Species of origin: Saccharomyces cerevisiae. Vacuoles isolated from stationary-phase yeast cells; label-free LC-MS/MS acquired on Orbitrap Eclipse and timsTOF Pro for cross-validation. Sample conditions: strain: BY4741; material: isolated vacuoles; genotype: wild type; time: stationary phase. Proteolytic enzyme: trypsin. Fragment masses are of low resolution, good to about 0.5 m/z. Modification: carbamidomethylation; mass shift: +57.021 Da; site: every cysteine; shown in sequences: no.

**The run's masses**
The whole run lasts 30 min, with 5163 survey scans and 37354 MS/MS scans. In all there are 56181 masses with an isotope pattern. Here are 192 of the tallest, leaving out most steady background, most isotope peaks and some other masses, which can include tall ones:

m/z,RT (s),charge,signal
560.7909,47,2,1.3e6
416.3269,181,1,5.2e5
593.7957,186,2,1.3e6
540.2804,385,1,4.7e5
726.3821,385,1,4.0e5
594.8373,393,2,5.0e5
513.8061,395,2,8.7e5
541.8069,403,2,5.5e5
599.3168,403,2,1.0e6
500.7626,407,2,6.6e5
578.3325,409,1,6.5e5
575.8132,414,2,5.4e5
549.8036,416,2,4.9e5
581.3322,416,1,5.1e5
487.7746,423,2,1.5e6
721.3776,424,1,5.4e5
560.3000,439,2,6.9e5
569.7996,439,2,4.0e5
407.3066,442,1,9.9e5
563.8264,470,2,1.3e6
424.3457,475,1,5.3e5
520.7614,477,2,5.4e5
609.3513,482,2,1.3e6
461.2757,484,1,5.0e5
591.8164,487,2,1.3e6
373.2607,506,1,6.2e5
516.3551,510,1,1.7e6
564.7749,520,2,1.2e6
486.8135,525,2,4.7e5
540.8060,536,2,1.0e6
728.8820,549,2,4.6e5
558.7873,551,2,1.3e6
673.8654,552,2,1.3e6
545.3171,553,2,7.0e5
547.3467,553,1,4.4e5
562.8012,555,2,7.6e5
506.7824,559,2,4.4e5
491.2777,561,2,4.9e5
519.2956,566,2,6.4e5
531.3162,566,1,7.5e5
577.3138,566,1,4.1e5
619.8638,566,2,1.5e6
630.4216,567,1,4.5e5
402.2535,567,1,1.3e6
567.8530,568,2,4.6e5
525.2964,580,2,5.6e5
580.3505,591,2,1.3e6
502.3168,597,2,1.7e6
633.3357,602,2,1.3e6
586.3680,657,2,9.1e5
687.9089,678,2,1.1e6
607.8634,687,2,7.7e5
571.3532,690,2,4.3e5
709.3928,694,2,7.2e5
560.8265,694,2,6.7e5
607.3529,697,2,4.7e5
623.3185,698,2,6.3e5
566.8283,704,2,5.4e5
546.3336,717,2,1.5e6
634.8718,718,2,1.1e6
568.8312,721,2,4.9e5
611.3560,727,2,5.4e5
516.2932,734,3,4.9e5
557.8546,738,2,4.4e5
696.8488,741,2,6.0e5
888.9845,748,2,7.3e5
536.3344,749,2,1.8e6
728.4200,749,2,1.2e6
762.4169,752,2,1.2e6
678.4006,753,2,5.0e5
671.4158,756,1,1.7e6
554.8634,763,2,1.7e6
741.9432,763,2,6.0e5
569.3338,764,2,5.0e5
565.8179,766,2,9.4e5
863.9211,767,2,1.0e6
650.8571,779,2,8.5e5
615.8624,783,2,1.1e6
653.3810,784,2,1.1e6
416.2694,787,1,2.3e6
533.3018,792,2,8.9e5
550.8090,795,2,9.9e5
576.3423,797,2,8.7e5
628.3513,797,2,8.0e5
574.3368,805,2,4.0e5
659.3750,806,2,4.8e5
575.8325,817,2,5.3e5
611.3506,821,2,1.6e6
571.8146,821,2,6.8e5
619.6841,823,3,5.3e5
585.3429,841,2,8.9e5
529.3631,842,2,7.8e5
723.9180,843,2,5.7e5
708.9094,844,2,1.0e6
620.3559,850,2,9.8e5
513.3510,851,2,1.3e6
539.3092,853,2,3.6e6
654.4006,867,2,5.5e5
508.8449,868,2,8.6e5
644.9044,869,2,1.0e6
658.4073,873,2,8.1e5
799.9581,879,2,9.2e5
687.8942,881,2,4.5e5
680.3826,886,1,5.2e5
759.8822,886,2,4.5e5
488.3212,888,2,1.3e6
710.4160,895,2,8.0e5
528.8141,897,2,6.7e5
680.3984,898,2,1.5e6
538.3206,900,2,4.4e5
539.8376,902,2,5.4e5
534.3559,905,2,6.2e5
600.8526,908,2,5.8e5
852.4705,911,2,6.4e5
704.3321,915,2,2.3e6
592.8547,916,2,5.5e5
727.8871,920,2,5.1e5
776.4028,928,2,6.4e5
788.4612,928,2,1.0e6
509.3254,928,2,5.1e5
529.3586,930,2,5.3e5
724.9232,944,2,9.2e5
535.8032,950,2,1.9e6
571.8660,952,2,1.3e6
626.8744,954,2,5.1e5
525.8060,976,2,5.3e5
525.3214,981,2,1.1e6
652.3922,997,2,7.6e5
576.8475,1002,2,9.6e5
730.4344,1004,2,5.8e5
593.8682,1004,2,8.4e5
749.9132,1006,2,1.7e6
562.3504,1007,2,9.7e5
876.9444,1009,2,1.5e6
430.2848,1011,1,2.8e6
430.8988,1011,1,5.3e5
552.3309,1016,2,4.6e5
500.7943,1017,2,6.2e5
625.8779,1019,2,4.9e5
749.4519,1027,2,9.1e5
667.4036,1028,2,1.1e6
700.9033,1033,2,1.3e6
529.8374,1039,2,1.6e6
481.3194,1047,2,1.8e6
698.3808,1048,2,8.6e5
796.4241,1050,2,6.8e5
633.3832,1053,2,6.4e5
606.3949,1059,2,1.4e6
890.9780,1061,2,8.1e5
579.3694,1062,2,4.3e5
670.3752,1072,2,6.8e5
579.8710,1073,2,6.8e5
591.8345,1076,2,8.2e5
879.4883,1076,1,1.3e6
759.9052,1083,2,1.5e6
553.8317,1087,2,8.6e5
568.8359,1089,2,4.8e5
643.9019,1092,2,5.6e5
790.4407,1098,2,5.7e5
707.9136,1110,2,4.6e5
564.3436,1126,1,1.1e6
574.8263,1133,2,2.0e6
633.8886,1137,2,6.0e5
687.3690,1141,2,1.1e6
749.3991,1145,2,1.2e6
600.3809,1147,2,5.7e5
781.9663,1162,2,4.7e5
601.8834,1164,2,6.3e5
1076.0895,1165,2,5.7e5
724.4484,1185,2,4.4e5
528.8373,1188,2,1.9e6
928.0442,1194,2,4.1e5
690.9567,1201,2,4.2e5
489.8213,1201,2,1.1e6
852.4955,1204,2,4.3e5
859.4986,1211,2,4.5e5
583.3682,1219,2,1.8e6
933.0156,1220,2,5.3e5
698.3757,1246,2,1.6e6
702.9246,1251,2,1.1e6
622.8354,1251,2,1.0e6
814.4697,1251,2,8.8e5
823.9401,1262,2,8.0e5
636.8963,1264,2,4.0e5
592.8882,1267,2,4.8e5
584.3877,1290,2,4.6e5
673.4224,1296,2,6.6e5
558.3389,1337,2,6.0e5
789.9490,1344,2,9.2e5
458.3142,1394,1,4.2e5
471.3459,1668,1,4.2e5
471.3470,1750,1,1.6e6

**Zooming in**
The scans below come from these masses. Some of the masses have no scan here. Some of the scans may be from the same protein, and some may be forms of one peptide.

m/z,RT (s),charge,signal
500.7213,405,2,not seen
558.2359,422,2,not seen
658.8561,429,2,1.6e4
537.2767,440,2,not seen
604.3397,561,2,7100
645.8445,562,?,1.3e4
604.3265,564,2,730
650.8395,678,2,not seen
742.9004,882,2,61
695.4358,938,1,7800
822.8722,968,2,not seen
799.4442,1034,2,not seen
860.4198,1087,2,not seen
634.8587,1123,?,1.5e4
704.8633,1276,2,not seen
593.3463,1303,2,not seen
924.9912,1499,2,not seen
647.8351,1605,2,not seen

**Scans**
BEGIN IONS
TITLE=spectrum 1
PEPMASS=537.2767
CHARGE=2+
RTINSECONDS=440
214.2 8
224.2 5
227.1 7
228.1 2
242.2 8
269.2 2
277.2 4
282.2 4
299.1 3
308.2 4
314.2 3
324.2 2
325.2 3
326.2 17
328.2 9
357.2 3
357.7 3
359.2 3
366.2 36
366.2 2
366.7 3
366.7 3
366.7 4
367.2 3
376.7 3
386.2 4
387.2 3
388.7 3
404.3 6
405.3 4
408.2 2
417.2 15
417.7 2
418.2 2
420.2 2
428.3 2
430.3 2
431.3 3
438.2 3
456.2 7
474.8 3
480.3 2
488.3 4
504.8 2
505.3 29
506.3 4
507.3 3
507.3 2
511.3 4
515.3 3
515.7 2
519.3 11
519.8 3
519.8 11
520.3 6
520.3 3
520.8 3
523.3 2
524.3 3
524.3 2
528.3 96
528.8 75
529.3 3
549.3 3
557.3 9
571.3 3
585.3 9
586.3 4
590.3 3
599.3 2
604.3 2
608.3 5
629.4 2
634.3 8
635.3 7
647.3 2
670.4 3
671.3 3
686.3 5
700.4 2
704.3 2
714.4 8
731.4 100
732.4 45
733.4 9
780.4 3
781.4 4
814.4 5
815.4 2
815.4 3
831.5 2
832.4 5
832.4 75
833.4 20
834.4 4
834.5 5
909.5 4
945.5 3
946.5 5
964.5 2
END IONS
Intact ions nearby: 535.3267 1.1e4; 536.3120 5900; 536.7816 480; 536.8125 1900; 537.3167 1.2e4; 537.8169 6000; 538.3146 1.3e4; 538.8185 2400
Labelled peaks: 404.3 (y3 +QEK); 505.3 (y4 +T); 634.3 (y5 +E); 731.4 (y6 +P); 366.2 (y6++); 832.4 (y7 +T); 945.5 (y8 +I); 242.2 (b2 +QI); 670.4 (b6); 386.2 (y3-H2O); 488.3 (y4-NH3); 714.4 (y6-NH3); 814.4 (y7-H2O); 224.2 (b2-H2O); 325.2 (b3-H2O); 326.2 (b3-NH3); 780.4 (b7-H2O); 781.4 (b7-NH3); 909.5 (b8-H2O); 214.2 (a2); 528.3 (prec-H2O++); 506.3 (y4 isotope); 732.4 (y6 isotope); 833.4 (y7 isotope)
Candidate: QITPETQEK (confident, 99%)
Source protein: V-type proton ATPase subunit F (VMA7, P39111)

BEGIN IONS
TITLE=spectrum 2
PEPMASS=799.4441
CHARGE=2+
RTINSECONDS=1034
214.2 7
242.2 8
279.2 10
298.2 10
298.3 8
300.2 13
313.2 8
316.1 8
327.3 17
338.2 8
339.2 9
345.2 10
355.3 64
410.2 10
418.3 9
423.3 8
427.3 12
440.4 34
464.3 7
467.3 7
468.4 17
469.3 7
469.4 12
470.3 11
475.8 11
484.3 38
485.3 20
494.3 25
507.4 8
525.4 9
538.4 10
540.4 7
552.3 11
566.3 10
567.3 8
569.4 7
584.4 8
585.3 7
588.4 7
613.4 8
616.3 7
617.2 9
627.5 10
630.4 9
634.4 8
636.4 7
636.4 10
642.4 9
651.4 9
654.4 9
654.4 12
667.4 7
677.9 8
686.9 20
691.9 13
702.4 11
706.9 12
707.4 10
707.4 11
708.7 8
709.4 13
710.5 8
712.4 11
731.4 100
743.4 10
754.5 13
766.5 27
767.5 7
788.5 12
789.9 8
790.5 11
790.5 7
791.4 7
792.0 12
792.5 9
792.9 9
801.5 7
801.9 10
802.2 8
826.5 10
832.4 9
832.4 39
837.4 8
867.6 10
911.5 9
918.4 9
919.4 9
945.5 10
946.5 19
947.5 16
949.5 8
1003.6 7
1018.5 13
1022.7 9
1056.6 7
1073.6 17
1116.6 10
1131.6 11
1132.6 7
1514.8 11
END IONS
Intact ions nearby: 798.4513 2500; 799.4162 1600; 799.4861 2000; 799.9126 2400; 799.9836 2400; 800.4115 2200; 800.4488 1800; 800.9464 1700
Against scan 1, the neutral mass is about 524.33 Da heavier. Recurring here: scan 1's y5, y6, y7 and y8. Moved by the same mass: scan 1's b2 to 766.5 (b8 here).
Labelled peaks: 634.4 (y5); 731.4 (y6 +P); 832.4 (y7 +T); 945.5 (y8 +I); 1073.6 (y9 +Q); 298.2 (b3 +LLA); 355.3 (b4 +G); 468.4 (b5 +I); 525.4 (b6 +G); 766.5 (b8 +QI); 867.6 (b9 +T); 616.3 (y5-H2O); 464.3 (y8-H2O++); 1056.6 (y9-NH3); 613.4 (y11-H2O++); 338.2 (b4-NH3); 507.4 (b6-H2O); 636.4 (b7-NH3); 946.5 (b10-H2O); 327.3 (a4); 440.4 (a5); 790.5 (prec-H2O++); 469.3 (b5 isotope); 767.5 (b8 isotope)
Candidate: LLAGIGQITPETQEK (confident, 99%)
Source protein: V-type proton ATPase subunit F (VMA7, P39111)

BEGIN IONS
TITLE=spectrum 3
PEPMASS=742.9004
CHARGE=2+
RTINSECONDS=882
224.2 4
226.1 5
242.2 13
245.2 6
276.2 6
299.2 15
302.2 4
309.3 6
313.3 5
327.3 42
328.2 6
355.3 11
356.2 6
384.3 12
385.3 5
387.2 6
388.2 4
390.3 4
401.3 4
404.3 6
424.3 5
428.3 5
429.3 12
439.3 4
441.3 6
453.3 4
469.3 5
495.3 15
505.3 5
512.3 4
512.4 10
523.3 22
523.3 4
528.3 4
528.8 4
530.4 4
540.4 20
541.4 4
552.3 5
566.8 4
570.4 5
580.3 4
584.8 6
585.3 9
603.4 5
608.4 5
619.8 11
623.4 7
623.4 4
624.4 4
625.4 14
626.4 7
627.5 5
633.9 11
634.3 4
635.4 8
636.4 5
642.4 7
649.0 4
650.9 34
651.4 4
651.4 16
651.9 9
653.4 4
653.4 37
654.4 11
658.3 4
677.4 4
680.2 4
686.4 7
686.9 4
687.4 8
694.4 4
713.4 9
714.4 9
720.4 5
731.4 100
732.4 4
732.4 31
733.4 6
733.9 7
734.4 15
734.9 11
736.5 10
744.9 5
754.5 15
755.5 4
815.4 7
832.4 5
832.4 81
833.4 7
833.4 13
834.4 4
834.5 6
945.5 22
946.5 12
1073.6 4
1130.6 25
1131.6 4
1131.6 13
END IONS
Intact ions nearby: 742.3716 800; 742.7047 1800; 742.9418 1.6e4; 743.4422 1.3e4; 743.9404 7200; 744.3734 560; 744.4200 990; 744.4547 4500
Against scan 2, this peptide measures about 113.09 Da lighter. The peaks in common include scan 2's y5, y6, y7, y8 and y9. Moved by the same mass: scan 2's b4 to 242.2 (b3 here), b5 to 355.3 (b4 here), b8 to 653.4 (b7 here), b9 to 754.5 (b8 here).
Labelled peaks: 276.2 (y2 +EK); 404.3 (y3 +Q); 505.3 (y4 +T); 634.3 (y5 +E); 731.4 (y6 +P); 832.4 (y7 +T); 945.5 (y8 +I); 1073.6 (y9 +Q); 1130.6 (y10 +G); 650.9 (y12++ +GI); 242.2 (b3 +LAG); 355.3 (b4 +I); 540.4 (b6 +GQ); 653.4 (b7 +I); 754.5 (b8 +T); 387.2 (y3-NH3); 713.4 (y6-H2O); 815.4 (y7-NH3); 224.2 (b3-H2O); 523.3 (b6-NH3); 635.4 (b7-H2O); 736.5 (b8-H2O); 327.3 (a4); 384.3 (a5); 512.4 (a6); 625.4 (a7); 541.4 (b6 isotope); 654.4 (b7 isotope); 732.4 (y6 isotope); 755.5 (b8 isotope); 833.4 (y7 isotope); 946.5 (y8 isotope); 1131.6 (y10 isotope)
Candidate: LAGIGQITPETQEK (confident, 99%)
Source protein: V-type proton ATPase subunit F (VMA7, P39111)

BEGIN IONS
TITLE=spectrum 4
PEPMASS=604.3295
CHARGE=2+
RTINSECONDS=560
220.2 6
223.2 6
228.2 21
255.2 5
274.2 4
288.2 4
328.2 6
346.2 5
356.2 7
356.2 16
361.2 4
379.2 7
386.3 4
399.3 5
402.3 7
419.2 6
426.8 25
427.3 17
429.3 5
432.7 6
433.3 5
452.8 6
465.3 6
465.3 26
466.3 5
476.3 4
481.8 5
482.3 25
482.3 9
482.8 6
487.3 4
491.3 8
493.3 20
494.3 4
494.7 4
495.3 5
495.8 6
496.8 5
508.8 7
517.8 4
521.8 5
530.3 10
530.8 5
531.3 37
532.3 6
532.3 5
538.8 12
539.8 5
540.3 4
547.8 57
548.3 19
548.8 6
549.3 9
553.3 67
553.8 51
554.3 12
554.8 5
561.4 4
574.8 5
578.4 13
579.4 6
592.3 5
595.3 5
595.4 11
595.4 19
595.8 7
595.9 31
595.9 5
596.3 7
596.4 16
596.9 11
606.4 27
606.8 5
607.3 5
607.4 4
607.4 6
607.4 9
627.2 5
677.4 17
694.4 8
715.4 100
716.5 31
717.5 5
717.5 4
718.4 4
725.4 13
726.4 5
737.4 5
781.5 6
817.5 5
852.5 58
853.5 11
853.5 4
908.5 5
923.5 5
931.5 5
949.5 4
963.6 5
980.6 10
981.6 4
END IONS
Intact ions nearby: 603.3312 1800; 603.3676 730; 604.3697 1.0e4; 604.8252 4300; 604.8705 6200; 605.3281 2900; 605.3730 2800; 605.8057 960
Labelled peaks: 288.2 (y2 +IR); 402.3 (y3 +N); 531.3 (y4 +E); 715.4 (y6 +IA); 852.5 (y7 +H); 426.8 (y7++); 980.6 (y8 +Q); 547.8 (y9++ +N); 228.2 (b2 +IN); 356.2 (b3 +Q); 493.3 (b4 +H); 606.4 (b5 +I); 677.4 (b6 +A); 963.6 (y8-NH3); 538.8 (y9-H2O++); 476.3 (b4-NH3); 328.2 (a3); 465.3 (a4); 578.4 (a5); 595.4 (prec-H2O++); 494.3 (b4 isotope); 532.3 (y4 isotope); 716.5 (y6 isotope); 853.5 (y7 isotope); 981.6 (y8 isotope)
Candidate: INQHIAENIR (confident, 99%)
Source protein: V-type proton ATPase subunit F (VMA7, P39111)

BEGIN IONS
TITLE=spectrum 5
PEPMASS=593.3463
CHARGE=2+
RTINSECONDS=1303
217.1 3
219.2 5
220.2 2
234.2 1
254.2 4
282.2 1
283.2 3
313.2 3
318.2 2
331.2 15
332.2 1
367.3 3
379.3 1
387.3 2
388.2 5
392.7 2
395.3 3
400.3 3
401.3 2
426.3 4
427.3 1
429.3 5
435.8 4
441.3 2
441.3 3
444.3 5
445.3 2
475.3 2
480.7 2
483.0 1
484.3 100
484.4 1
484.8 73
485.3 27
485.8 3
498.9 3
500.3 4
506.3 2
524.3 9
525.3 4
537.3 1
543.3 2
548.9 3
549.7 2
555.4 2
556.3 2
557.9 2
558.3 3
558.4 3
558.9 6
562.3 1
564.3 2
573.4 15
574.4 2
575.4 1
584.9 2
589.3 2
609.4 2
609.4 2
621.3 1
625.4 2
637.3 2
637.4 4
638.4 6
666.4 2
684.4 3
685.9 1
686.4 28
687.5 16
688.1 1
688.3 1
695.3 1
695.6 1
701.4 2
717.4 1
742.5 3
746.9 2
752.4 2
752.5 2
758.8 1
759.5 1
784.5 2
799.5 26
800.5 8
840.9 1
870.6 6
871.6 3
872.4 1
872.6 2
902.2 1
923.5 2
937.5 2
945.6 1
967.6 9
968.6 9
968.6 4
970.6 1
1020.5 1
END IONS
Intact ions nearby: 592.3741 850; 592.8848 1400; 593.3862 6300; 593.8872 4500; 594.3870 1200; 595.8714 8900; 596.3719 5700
Labelled peaks: 331.2 (y3 +PSK); 444.3 (y4 +I); 573.4 (y5 +E); 686.4 (y6 +L); 799.5 (y7 +I); 400.3 (y7++); 870.6 (y8 +A); 435.8 (y8++); 967.6 (y9 +P); 484.3 (y9++); 219.2 (b2 +AF); 387.3 (b4 +PA); 500.3 (b5 +I); 742.5 (b7 +LE); 217.1 (y2-NH3); 313.2 (y3-H2O); 426.3 (y4-H2O); 574.4 (y5 isotope); 687.5 (y6 isotope); 800.5 (y7 isotope); 871.6 (y8 isotope)
Candidate: AFPAILEIPSK (confident, 99%)
Source protein: V-type proton ATPase subunit F (VMA7, P39111)

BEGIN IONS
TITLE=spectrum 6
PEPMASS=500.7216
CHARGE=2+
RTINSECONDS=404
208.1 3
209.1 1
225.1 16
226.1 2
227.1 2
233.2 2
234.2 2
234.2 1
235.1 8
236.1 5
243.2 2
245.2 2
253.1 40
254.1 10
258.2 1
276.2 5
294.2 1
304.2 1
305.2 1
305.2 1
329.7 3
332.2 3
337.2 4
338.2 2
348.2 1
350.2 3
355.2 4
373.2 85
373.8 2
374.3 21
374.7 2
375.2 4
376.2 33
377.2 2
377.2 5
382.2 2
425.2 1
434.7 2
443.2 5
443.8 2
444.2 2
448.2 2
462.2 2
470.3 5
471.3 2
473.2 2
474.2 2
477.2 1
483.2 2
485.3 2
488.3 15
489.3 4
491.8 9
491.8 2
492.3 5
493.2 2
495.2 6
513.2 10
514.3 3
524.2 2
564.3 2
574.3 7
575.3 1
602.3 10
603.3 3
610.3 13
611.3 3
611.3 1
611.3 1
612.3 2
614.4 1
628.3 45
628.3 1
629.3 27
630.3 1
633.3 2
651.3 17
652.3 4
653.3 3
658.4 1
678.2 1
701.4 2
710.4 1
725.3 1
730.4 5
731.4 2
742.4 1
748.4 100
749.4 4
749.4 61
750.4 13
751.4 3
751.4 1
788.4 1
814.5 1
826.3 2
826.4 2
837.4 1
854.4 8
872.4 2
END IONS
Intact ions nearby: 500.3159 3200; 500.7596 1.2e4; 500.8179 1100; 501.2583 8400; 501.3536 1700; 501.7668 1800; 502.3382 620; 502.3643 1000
Labelled peaks: 276.2 (y2 +EK); 373.2 (y3 +P); 488.3 (y4 +D); 651.3 (y5 +Y); 748.4 (y6 +P); 443.2 (y7++ +H); 253.1 (b2 +DH); 350.2 (b3 +P); 513.2 (b4 +Y); 628.3 (b5 +D); 854.4 (b7 +PE); 355.2 (y3-H2O); 470.3 (y4-H2O); 633.3 (y5-H2O); 730.4 (y6-H2O); 235.1 (b2-H2O); 332.2 (b3-H2O); 495.2 (b4-H2O); 610.3 (b5-H2O); 225.1 (a2); 826.3 (a7); 491.8 (prec-H2O++); 489.3 (y4 isotope); 514.3 (b4 isotope); 611.3 (b5-H2O isotope); 652.3 (y5 isotope); 749.4 (y6 isotope)
Candidate: DHPYDPEK (confident, 99%)
Source protein: V-type proton ATPase subunit F (VMA7, P39111)

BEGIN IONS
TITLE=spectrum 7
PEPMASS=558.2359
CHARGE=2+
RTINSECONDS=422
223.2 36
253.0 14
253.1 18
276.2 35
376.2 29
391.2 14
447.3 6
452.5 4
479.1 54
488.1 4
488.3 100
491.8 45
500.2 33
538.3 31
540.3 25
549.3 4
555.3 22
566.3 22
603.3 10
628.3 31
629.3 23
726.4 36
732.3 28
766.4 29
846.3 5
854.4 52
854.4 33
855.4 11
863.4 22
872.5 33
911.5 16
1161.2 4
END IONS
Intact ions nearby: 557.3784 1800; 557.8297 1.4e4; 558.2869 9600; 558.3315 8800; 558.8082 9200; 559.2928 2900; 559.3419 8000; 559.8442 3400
Against scan 6, this peptide measures about 115.03 Da heavier. Shared peaks include that scan's b2, b5 and b7. Moved by the same mass: scan 6's y2 to 391.2 (y3 here), y3 to 488.3 (y4 here), y4 to 603.3 (y5 here), y5 to 766.4 (y6 here), y6 to 863.4 (y7 here).
Labelled peaks: 391.2 (y3 +EKD); 488.3 (y4 +P); 603.3 (y5 +D); 766.4 (y6 +Y); 863.4 (y7 +P); 253.1 (b2 +DH); 628.3 (b5 +PYD); 854.4 (b7 +PE); 846.3 (y7-NH3); 491.8 (b8++ or y8-H2O++); 549.3 (prec-H2O++)
Candidate: DHPYDPEKD (confident, 99%)
Source protein: V-type proton ATPase subunit F (VMA7, P39111)

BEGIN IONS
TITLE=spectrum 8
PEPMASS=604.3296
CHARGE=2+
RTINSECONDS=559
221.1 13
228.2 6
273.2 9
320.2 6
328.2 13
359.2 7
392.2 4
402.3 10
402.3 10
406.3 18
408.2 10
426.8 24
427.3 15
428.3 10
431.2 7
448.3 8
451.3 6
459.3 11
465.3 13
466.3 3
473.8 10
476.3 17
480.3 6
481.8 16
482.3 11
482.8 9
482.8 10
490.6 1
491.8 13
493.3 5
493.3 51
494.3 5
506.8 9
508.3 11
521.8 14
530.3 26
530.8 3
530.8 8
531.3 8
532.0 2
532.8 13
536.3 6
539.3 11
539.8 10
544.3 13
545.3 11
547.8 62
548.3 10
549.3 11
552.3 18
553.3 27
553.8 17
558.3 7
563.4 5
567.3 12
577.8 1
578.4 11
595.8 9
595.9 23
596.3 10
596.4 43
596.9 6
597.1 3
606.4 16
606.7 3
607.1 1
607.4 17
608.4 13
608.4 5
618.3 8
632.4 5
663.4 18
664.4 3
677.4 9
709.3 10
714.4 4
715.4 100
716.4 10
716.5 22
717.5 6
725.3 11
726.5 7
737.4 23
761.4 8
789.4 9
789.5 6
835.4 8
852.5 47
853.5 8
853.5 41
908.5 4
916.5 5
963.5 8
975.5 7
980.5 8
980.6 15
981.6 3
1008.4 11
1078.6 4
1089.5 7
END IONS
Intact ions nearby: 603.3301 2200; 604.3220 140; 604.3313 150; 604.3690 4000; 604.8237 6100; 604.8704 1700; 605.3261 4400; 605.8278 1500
The same precursor as scan 4 and at about the same time. The peaks in common include scan 4's b6, y3, y4, y6, y7, y7++, y8 and y9++.
Labelled peaks: 402.3 (y3 +NIR); 531.3 (y4 +E); 715.4 (y6 +IA); 852.5 (y7 +H); 426.8 (y7++); 980.6 (y8 +Q); 547.8 (y9++ +N); 228.2 (b2 +IN); 493.3 (b4 +QH); 606.4 (b5 +I); 677.4 (b6 +A); 835.4 (y7-NH3); 963.5 (y8-NH3); 476.3 (b4-NH3); 789.4 (b7-NH3); 328.2 (a3); 465.3 (a4); 578.4 (a5); 494.3 (b4 isotope); 716.4 (y6 isotope); 853.5 (y7 isotope); 981.6 (y8 isotope)
Candidate: INQHIAENIR (confident, 99%)
Source protein: V-type proton ATPase subunit F (VMA7, P39111)

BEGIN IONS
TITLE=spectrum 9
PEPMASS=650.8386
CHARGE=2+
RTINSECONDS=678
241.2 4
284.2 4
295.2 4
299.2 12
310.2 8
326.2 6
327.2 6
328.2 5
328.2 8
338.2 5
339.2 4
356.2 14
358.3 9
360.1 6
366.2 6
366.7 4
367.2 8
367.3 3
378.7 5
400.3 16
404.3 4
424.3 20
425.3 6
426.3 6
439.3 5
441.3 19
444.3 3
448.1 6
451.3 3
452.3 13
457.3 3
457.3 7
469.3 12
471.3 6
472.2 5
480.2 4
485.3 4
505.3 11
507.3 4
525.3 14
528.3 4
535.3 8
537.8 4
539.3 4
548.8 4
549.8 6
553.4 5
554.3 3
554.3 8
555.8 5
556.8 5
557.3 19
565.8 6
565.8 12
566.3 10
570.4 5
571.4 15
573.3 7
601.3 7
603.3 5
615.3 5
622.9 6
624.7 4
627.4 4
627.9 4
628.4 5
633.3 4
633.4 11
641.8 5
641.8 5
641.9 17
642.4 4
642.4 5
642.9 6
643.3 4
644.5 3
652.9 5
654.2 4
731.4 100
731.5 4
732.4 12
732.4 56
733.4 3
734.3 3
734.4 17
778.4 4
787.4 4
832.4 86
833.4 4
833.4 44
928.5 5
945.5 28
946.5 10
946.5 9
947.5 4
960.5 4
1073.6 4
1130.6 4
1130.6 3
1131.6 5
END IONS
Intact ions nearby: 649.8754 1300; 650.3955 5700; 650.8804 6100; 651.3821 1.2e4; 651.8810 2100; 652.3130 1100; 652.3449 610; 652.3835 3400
Against scan 3, the neutral mass is about 184.12 Da lighter. Shared peaks include scan 3's y3, y4, y6, y7, y8, y9 and y10. Moved by the same mass: that scan's b6 to 356.2 (b4 here), b7 to 469.3 (b5 here), b8 to 570.4 (b6 here).
Labelled peaks: 404.3 (y3 +QEK); 505.3 (y4 +T); 731.4 (y6 +PE); 832.4 (y7 +T); 945.5 (y8 +I); 1073.6 (y9 +Q); 1130.6 (y10 +G); 565.8 (y10++); 356.2 (b4); 469.3 (b5 +I); 570.4 (b6 +T); 928.5 (y8-NH3); 338.2 (b4-H2O); 451.3 (b5-H2O); 452.3 (b5-NH3); 553.4 (b6-NH3); 778.4 (b8-H2O); 328.2 (a4); 441.3 (a5); 641.9 (prec-H2O++); 833.4 (y7 isotope); 946.5 (y8 isotope)
Candidate: GIGQITPETQEK (confident, 99%)
Source protein: V-type proton ATPase subunit F (VMA7, P39111)

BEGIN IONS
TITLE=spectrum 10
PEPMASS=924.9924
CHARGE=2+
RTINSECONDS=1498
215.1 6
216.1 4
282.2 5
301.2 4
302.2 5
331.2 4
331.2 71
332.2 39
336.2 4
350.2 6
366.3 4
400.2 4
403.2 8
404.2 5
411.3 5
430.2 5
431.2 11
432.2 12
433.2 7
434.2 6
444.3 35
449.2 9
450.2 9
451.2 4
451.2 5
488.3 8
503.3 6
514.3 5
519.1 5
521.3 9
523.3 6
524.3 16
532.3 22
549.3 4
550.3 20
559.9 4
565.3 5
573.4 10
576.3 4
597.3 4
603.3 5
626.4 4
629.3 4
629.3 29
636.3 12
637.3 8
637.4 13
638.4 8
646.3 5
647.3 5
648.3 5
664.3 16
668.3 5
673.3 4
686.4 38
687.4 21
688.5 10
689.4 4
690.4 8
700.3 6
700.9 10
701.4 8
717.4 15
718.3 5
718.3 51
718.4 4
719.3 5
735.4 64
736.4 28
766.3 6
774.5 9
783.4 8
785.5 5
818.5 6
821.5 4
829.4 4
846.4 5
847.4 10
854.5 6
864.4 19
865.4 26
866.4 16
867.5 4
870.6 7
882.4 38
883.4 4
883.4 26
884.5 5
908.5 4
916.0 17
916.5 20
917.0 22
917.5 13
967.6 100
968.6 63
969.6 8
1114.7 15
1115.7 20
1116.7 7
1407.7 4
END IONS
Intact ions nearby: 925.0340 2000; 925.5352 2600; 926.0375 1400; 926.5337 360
Against scan 5, the neutral mass is about 663.29 Da heavier. Shared peaks include scan 5's y3, y4, y5, y6, y8 and y9. Moved by the same mass: that scan's b2 to 882.4 (b8 here).
Labelled peaks: 331.2 (y3 +PSK); 444.3 (y4 +I); 573.4 (y5 +E); 686.4 (y6 +L); 870.6 (y8 +AI); 967.6 (y9 +P); 1114.7 (y10 +F); 700.9 (y13++ +TNA); 774.5 (y14++ +F); 215.1 (b2 +VD); 302.2 (b3 +S); 449.2 (b4 +F); 550.3 (b5 +T); 664.3 (b6 +N); 735.4 (b7 +A); 882.4 (b8 +F); 431.2 (b4-H2O); 432.2 (b4-NH3); 532.3 (b5-H2O); 646.3 (b6-H2O); 717.4 (b7-H2O); 718.3 (b7-NH3); 864.4 (b8-H2O); 865.4 (b8-NH3); 636.3 (a6); 854.5 (a8); 916.0 (prec-H2O++); 687.4 (y6 isotope); 736.4 (b7 isotope); 866.4 (b8-NH3 isotope); 883.4 (b8 isotope); 968.6 (y9 isotope)
Candidate: VDSFTNAFPAILEIPSK (confident, 99%)
Source protein: V-type proton ATPase subunit F (VMA7, P39111)

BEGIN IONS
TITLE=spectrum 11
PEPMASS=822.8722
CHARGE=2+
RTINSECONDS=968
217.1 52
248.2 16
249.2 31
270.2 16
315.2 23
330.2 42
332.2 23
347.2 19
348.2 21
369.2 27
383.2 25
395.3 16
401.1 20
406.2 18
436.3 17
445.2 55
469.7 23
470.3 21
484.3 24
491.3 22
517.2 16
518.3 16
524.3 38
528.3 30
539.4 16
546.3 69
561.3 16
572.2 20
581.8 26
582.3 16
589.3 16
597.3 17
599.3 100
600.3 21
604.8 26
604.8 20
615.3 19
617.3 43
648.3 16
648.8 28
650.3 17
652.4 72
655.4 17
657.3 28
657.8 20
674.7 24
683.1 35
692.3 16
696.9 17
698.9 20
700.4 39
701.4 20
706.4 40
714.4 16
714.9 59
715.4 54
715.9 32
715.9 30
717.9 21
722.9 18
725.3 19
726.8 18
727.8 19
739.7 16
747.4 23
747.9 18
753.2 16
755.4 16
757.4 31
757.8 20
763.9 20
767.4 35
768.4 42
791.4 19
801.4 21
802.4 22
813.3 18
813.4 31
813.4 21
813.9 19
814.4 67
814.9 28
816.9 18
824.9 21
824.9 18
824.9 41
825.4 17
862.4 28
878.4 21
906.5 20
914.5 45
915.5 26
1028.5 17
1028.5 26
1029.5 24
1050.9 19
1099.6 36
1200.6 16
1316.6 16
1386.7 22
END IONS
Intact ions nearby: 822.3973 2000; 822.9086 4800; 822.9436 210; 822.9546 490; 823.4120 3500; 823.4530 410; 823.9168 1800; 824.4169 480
Labelled peaks: 248.2 (y2 +TK); 395.3 (y3 +F); 524.3 (y4 +E); 652.4 (y5 +Q); 767.4 (y6 +D); 914.5 (y7 +F); 1028.5 (y8 +N); 1099.6 (y9 +A); 1200.6 (y10 +T); 714.9 (y12++ +ID); 217.1 (b2 +SE); 330.2 (b3 +I); 445.2 (b4 +D); 546.3 (b5 +T); 617.3 (b6 +A); 878.4 (b8 +NF); 528.3 (b5-H2O); 599.3 (b6-H2O); 714.4 (b7-NH3); 518.3 (a5); 589.3 (a6); 813.4 (prec-H2O++); 600.3 (b6-H2O isotope); 915.5 (y7 isotope)
Candidate: SEIDTANFDQEFTK (confident, 99%)
Source protein: Serine/threonine-protein kinase YPK2/YKR2 (YPK2, P18961)

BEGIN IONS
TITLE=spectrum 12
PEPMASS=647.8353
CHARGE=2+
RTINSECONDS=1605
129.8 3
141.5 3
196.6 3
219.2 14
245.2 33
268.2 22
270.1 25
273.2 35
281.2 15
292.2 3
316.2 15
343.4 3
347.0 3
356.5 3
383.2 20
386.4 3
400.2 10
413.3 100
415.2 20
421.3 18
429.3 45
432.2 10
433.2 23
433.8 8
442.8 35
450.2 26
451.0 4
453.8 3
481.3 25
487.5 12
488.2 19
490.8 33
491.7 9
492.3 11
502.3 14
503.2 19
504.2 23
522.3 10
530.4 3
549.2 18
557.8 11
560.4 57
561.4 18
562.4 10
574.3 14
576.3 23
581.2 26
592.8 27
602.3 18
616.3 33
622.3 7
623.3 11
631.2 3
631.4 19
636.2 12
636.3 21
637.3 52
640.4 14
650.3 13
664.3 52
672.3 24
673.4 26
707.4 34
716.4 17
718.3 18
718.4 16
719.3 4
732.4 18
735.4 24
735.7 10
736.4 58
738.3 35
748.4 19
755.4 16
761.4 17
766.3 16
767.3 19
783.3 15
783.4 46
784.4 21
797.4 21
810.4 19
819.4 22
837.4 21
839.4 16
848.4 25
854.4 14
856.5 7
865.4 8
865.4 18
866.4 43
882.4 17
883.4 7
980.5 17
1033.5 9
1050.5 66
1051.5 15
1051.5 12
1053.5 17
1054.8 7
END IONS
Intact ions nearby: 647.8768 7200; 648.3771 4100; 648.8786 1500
Against scan 10, this peptide measures about 554.31 Da lighter. Shared peaks include that scan's b6, b7 and b8. Shifted by that mass: that scan's y8 to 316.2 (y3 here), y9 to 413.3 (y4 here), y10 to 560.4 (y5 here).
Labelled peaks: 245.2 (y2 +IL); 316.2 (y3 +A); 413.3 (y4 +P); 560.4 (y5 +F); 631.4 (y6 +A); 664.3 (b6); 735.4 (b7 +A); 882.4 (b8 +F); 1050.5 (b10 +PA); 718.3 (b7-NH3); 865.4 (b8-NH3); 1033.5 (b10-NH3); 421.3 (a4); 522.3 (a5); 561.4 (y5 isotope); 883.4 (b8 isotope); 1051.5 (b10 isotope)
Candidate: VDSFTNAFPAIL (possible, 50%)
Source protein: V-type proton ATPase subunit F (VMA7, P39111), if the peptide is right

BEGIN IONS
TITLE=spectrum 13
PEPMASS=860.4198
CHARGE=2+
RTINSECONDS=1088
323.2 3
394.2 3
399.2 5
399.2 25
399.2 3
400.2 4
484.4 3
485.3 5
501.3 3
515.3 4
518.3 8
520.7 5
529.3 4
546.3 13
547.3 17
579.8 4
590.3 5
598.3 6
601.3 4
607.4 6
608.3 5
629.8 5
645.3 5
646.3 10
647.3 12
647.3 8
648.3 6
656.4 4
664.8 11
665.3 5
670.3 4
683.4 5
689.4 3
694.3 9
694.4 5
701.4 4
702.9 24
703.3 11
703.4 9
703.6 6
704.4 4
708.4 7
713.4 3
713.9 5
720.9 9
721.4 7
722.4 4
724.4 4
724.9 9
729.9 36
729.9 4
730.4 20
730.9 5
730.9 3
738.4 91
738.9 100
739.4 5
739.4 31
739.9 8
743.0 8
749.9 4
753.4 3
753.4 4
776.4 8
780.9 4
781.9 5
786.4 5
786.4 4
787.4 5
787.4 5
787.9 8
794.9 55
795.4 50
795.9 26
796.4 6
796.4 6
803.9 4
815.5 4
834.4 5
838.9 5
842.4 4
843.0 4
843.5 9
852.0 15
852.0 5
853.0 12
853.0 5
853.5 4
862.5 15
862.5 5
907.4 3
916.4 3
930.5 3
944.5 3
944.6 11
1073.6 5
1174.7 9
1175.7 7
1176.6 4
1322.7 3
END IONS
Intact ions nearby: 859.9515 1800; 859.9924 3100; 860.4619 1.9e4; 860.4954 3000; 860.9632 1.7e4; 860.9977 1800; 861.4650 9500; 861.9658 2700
Labelled peaks: 815.5 (y7); 944.6 (y8 +E); 1073.6 (y9 +E); 1174.7 (y10 +T); 729.9 (y12++ +HF); 399.2 (b3 +FNH); 546.3 (b4 +F); 647.3 (b5 +T); 776.4 (b6 +E); 646.3 (b10++); 702.9 (b11++ +I); 738.4 (b12++ +A); 794.9 (b13++ +I); 720.9 (y12-H2O++); 529.3 (b4-NH3); 518.3 (a4); 1175.7 (y10 isotope)
Candidate: FNHFTEERDDIAIL (confident, 99%)
Source protein: V-type proton ATPase subunit F (VMA7, P39111)

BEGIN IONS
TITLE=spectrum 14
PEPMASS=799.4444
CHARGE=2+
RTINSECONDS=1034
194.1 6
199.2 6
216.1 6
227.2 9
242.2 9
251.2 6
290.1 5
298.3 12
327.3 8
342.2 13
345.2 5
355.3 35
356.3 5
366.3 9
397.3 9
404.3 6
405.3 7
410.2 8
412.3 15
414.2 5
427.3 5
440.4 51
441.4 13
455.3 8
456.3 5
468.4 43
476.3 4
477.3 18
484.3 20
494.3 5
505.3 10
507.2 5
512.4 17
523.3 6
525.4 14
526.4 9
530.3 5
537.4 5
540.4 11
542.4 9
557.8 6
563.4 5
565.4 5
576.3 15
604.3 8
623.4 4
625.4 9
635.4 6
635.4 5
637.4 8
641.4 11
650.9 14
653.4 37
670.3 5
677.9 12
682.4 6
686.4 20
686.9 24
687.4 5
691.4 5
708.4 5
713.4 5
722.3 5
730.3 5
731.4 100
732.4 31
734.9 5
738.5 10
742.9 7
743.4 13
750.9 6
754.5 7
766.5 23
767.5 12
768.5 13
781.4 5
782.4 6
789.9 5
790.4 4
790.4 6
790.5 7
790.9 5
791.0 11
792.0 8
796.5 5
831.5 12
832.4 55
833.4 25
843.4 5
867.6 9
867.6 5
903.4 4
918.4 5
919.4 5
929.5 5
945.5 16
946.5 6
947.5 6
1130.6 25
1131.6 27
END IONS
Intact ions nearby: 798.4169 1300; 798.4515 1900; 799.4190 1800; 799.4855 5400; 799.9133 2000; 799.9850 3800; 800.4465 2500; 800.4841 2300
The same precursor as scan 2 and at about the same time. The peaks in common include scan 2's b4, b5, b6, b8, b9, y6, y7 and y8.
Labelled peaks: 404.3 (y3 +QEK); 505.3 (y4 +T); 731.4 (y6 +PE); 832.4 (y7 +T); 945.5 (y8 +I); 1130.6 (y10 +GQ); 650.9 (y12++ +GI); 686.4 (y13++ +A); 742.9 (y14++ +L); 227.2 (b2 +LL); 298.3 (b3 +A); 355.3 (b4 +G); 468.4 (b5 +I); 525.4 (b6 +G); 653.4 (b7 +Q); 766.5 (b8 +I); 867.6 (b9 +T); 713.4 (y6-H2O); 635.4 (b7-H2O); 947.5 (b10-NH3); 199.2 (a2); 327.3 (a4); 440.4 (a5); 625.4 (a7); 738.5 (a8); 790.5 (prec-H2O++); 356.3 (b4 isotope); 732.4 (y6 isotope); 767.5 (b8 isotope); 833.4 (y7 isotope)
Candidate: LLAGIGQITPETQEK (confident, 99%)
Source protein: V-type proton ATPase subunit F (VMA7, P39111)

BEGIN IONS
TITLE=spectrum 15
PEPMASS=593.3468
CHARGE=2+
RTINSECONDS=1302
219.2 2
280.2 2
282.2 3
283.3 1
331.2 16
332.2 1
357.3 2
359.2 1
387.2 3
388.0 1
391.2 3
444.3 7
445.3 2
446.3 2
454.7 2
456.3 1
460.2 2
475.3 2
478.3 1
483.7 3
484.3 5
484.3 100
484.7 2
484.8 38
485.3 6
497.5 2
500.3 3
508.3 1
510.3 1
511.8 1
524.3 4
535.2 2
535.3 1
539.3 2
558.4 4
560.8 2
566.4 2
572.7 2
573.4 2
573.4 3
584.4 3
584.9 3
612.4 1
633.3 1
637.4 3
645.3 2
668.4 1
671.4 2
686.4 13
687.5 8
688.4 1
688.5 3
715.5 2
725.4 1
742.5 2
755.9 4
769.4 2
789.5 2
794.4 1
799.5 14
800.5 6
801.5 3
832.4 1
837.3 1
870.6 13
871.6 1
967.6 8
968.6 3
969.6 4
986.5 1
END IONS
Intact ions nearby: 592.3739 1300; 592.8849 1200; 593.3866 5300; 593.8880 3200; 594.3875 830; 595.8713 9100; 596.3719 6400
The same precursor as scan 5 and at about the same time. Recurring here: scan 5's y3, y4, y5, y6, y7, y8, y9 and y9++.
Labelled peaks: 331.2 (y3 +PSK); 444.3 (y4 +I); 573.4 (y5 +E); 686.4 (y6 +L); 799.5 (y7 +I); 870.6 (y8 +A); 967.6 (y9 +P); 484.3 (y9++); 219.2 (b2 +AF); 387.2 (b4 +PA); 500.3 (b5 +I); 584.4 (prec-H2O++); 445.3 (y4 isotope); 687.5 (y6 isotope); 800.5 (y7 isotope); 871.6 (y8 isotope); 968.6 (y9 isotope)
Candidate: AFPAILEIPSK (confident, 99%)
Source protein: V-type proton ATPase subunit F (VMA7, P39111)

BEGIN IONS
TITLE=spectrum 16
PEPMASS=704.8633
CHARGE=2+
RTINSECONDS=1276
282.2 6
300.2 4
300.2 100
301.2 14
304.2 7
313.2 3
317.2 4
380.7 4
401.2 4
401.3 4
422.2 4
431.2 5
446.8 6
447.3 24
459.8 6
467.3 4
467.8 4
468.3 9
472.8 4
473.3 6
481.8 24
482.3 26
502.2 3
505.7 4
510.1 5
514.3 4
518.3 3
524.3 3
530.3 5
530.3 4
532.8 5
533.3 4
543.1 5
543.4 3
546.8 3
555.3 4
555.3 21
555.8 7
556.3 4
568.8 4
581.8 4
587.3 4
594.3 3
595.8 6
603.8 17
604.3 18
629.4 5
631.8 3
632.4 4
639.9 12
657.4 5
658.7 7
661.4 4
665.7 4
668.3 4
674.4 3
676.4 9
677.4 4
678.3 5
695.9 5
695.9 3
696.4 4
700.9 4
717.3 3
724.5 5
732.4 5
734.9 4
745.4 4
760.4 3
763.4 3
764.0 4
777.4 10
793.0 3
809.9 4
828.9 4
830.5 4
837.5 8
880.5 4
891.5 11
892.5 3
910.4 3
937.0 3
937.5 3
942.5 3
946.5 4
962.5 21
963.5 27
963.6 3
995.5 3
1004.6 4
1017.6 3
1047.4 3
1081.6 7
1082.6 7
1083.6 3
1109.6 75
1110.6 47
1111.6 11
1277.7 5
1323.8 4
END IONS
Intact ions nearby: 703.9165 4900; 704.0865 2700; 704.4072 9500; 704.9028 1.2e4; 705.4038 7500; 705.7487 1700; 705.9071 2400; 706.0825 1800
Labelled peaks: 300.2 (y3 +PAI); 447.3 (y4 +F); 518.3 (y5 +A); 632.4 (y6 +N); 880.5 (y8 +FT); 676.4 (b6); 777.4 (b7 +T); 891.5 (b8 +N); 962.5 (b9 +A); 481.8 (b9++); 1109.6 (b10 +F); 555.3 (b10++); 603.8 (b11++ +P); 1277.7 (b12 +A); 282.2 (y3-H2O); 760.4 (b7-NH3); 1081.6 (a10); 677.4 (b6 isotope); 892.5 (b8 isotope); 1110.6 (b10 isotope)
Candidate: ARVDSFTNAFPAI (confident, 99%)
Source protein: V-type proton ATPase subunit F (VMA7, P39111)

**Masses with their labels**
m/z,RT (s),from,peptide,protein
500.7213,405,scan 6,DHPYDPEK,VMA7
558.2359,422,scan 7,DHPYDPEKD,VMA7
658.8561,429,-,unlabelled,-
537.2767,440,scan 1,QITPETQEK,VMA7
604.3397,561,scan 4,INQHIAENIR,VMA7
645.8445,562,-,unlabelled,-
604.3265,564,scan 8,INQHIAENIR,VMA7
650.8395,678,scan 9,GIGQITPETQEK,VMA7
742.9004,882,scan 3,LAGIGQITPETQEK,VMA7
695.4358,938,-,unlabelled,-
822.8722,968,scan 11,SEIDTANFDQEFTK,YPK2
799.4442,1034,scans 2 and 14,LLAGIGQITPETQEK,VMA7
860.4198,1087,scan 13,FNHFTEERDDIAIL,VMA7
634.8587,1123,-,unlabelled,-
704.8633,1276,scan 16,ARVDSFTNAFPAI,VMA7
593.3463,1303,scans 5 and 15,AFPAILEIPSK,VMA7
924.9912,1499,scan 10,VDSFTNAFPAILEIPSK,VMA7
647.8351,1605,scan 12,VDSFTNAFPAIL (uncertain),"VMA7, if the peptide is right"

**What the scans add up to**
- Scans 1, 2, 3, 4, 5, 6, 7, 8, 9, 10, 13, 14, 15 and 16: 11 peptides of V-type proton ATPase subunit F (VMA7, P39111). These scans cover residues 21-35, 54-67 and 69-106 of its 118 residues. Scan 12 may belong here too.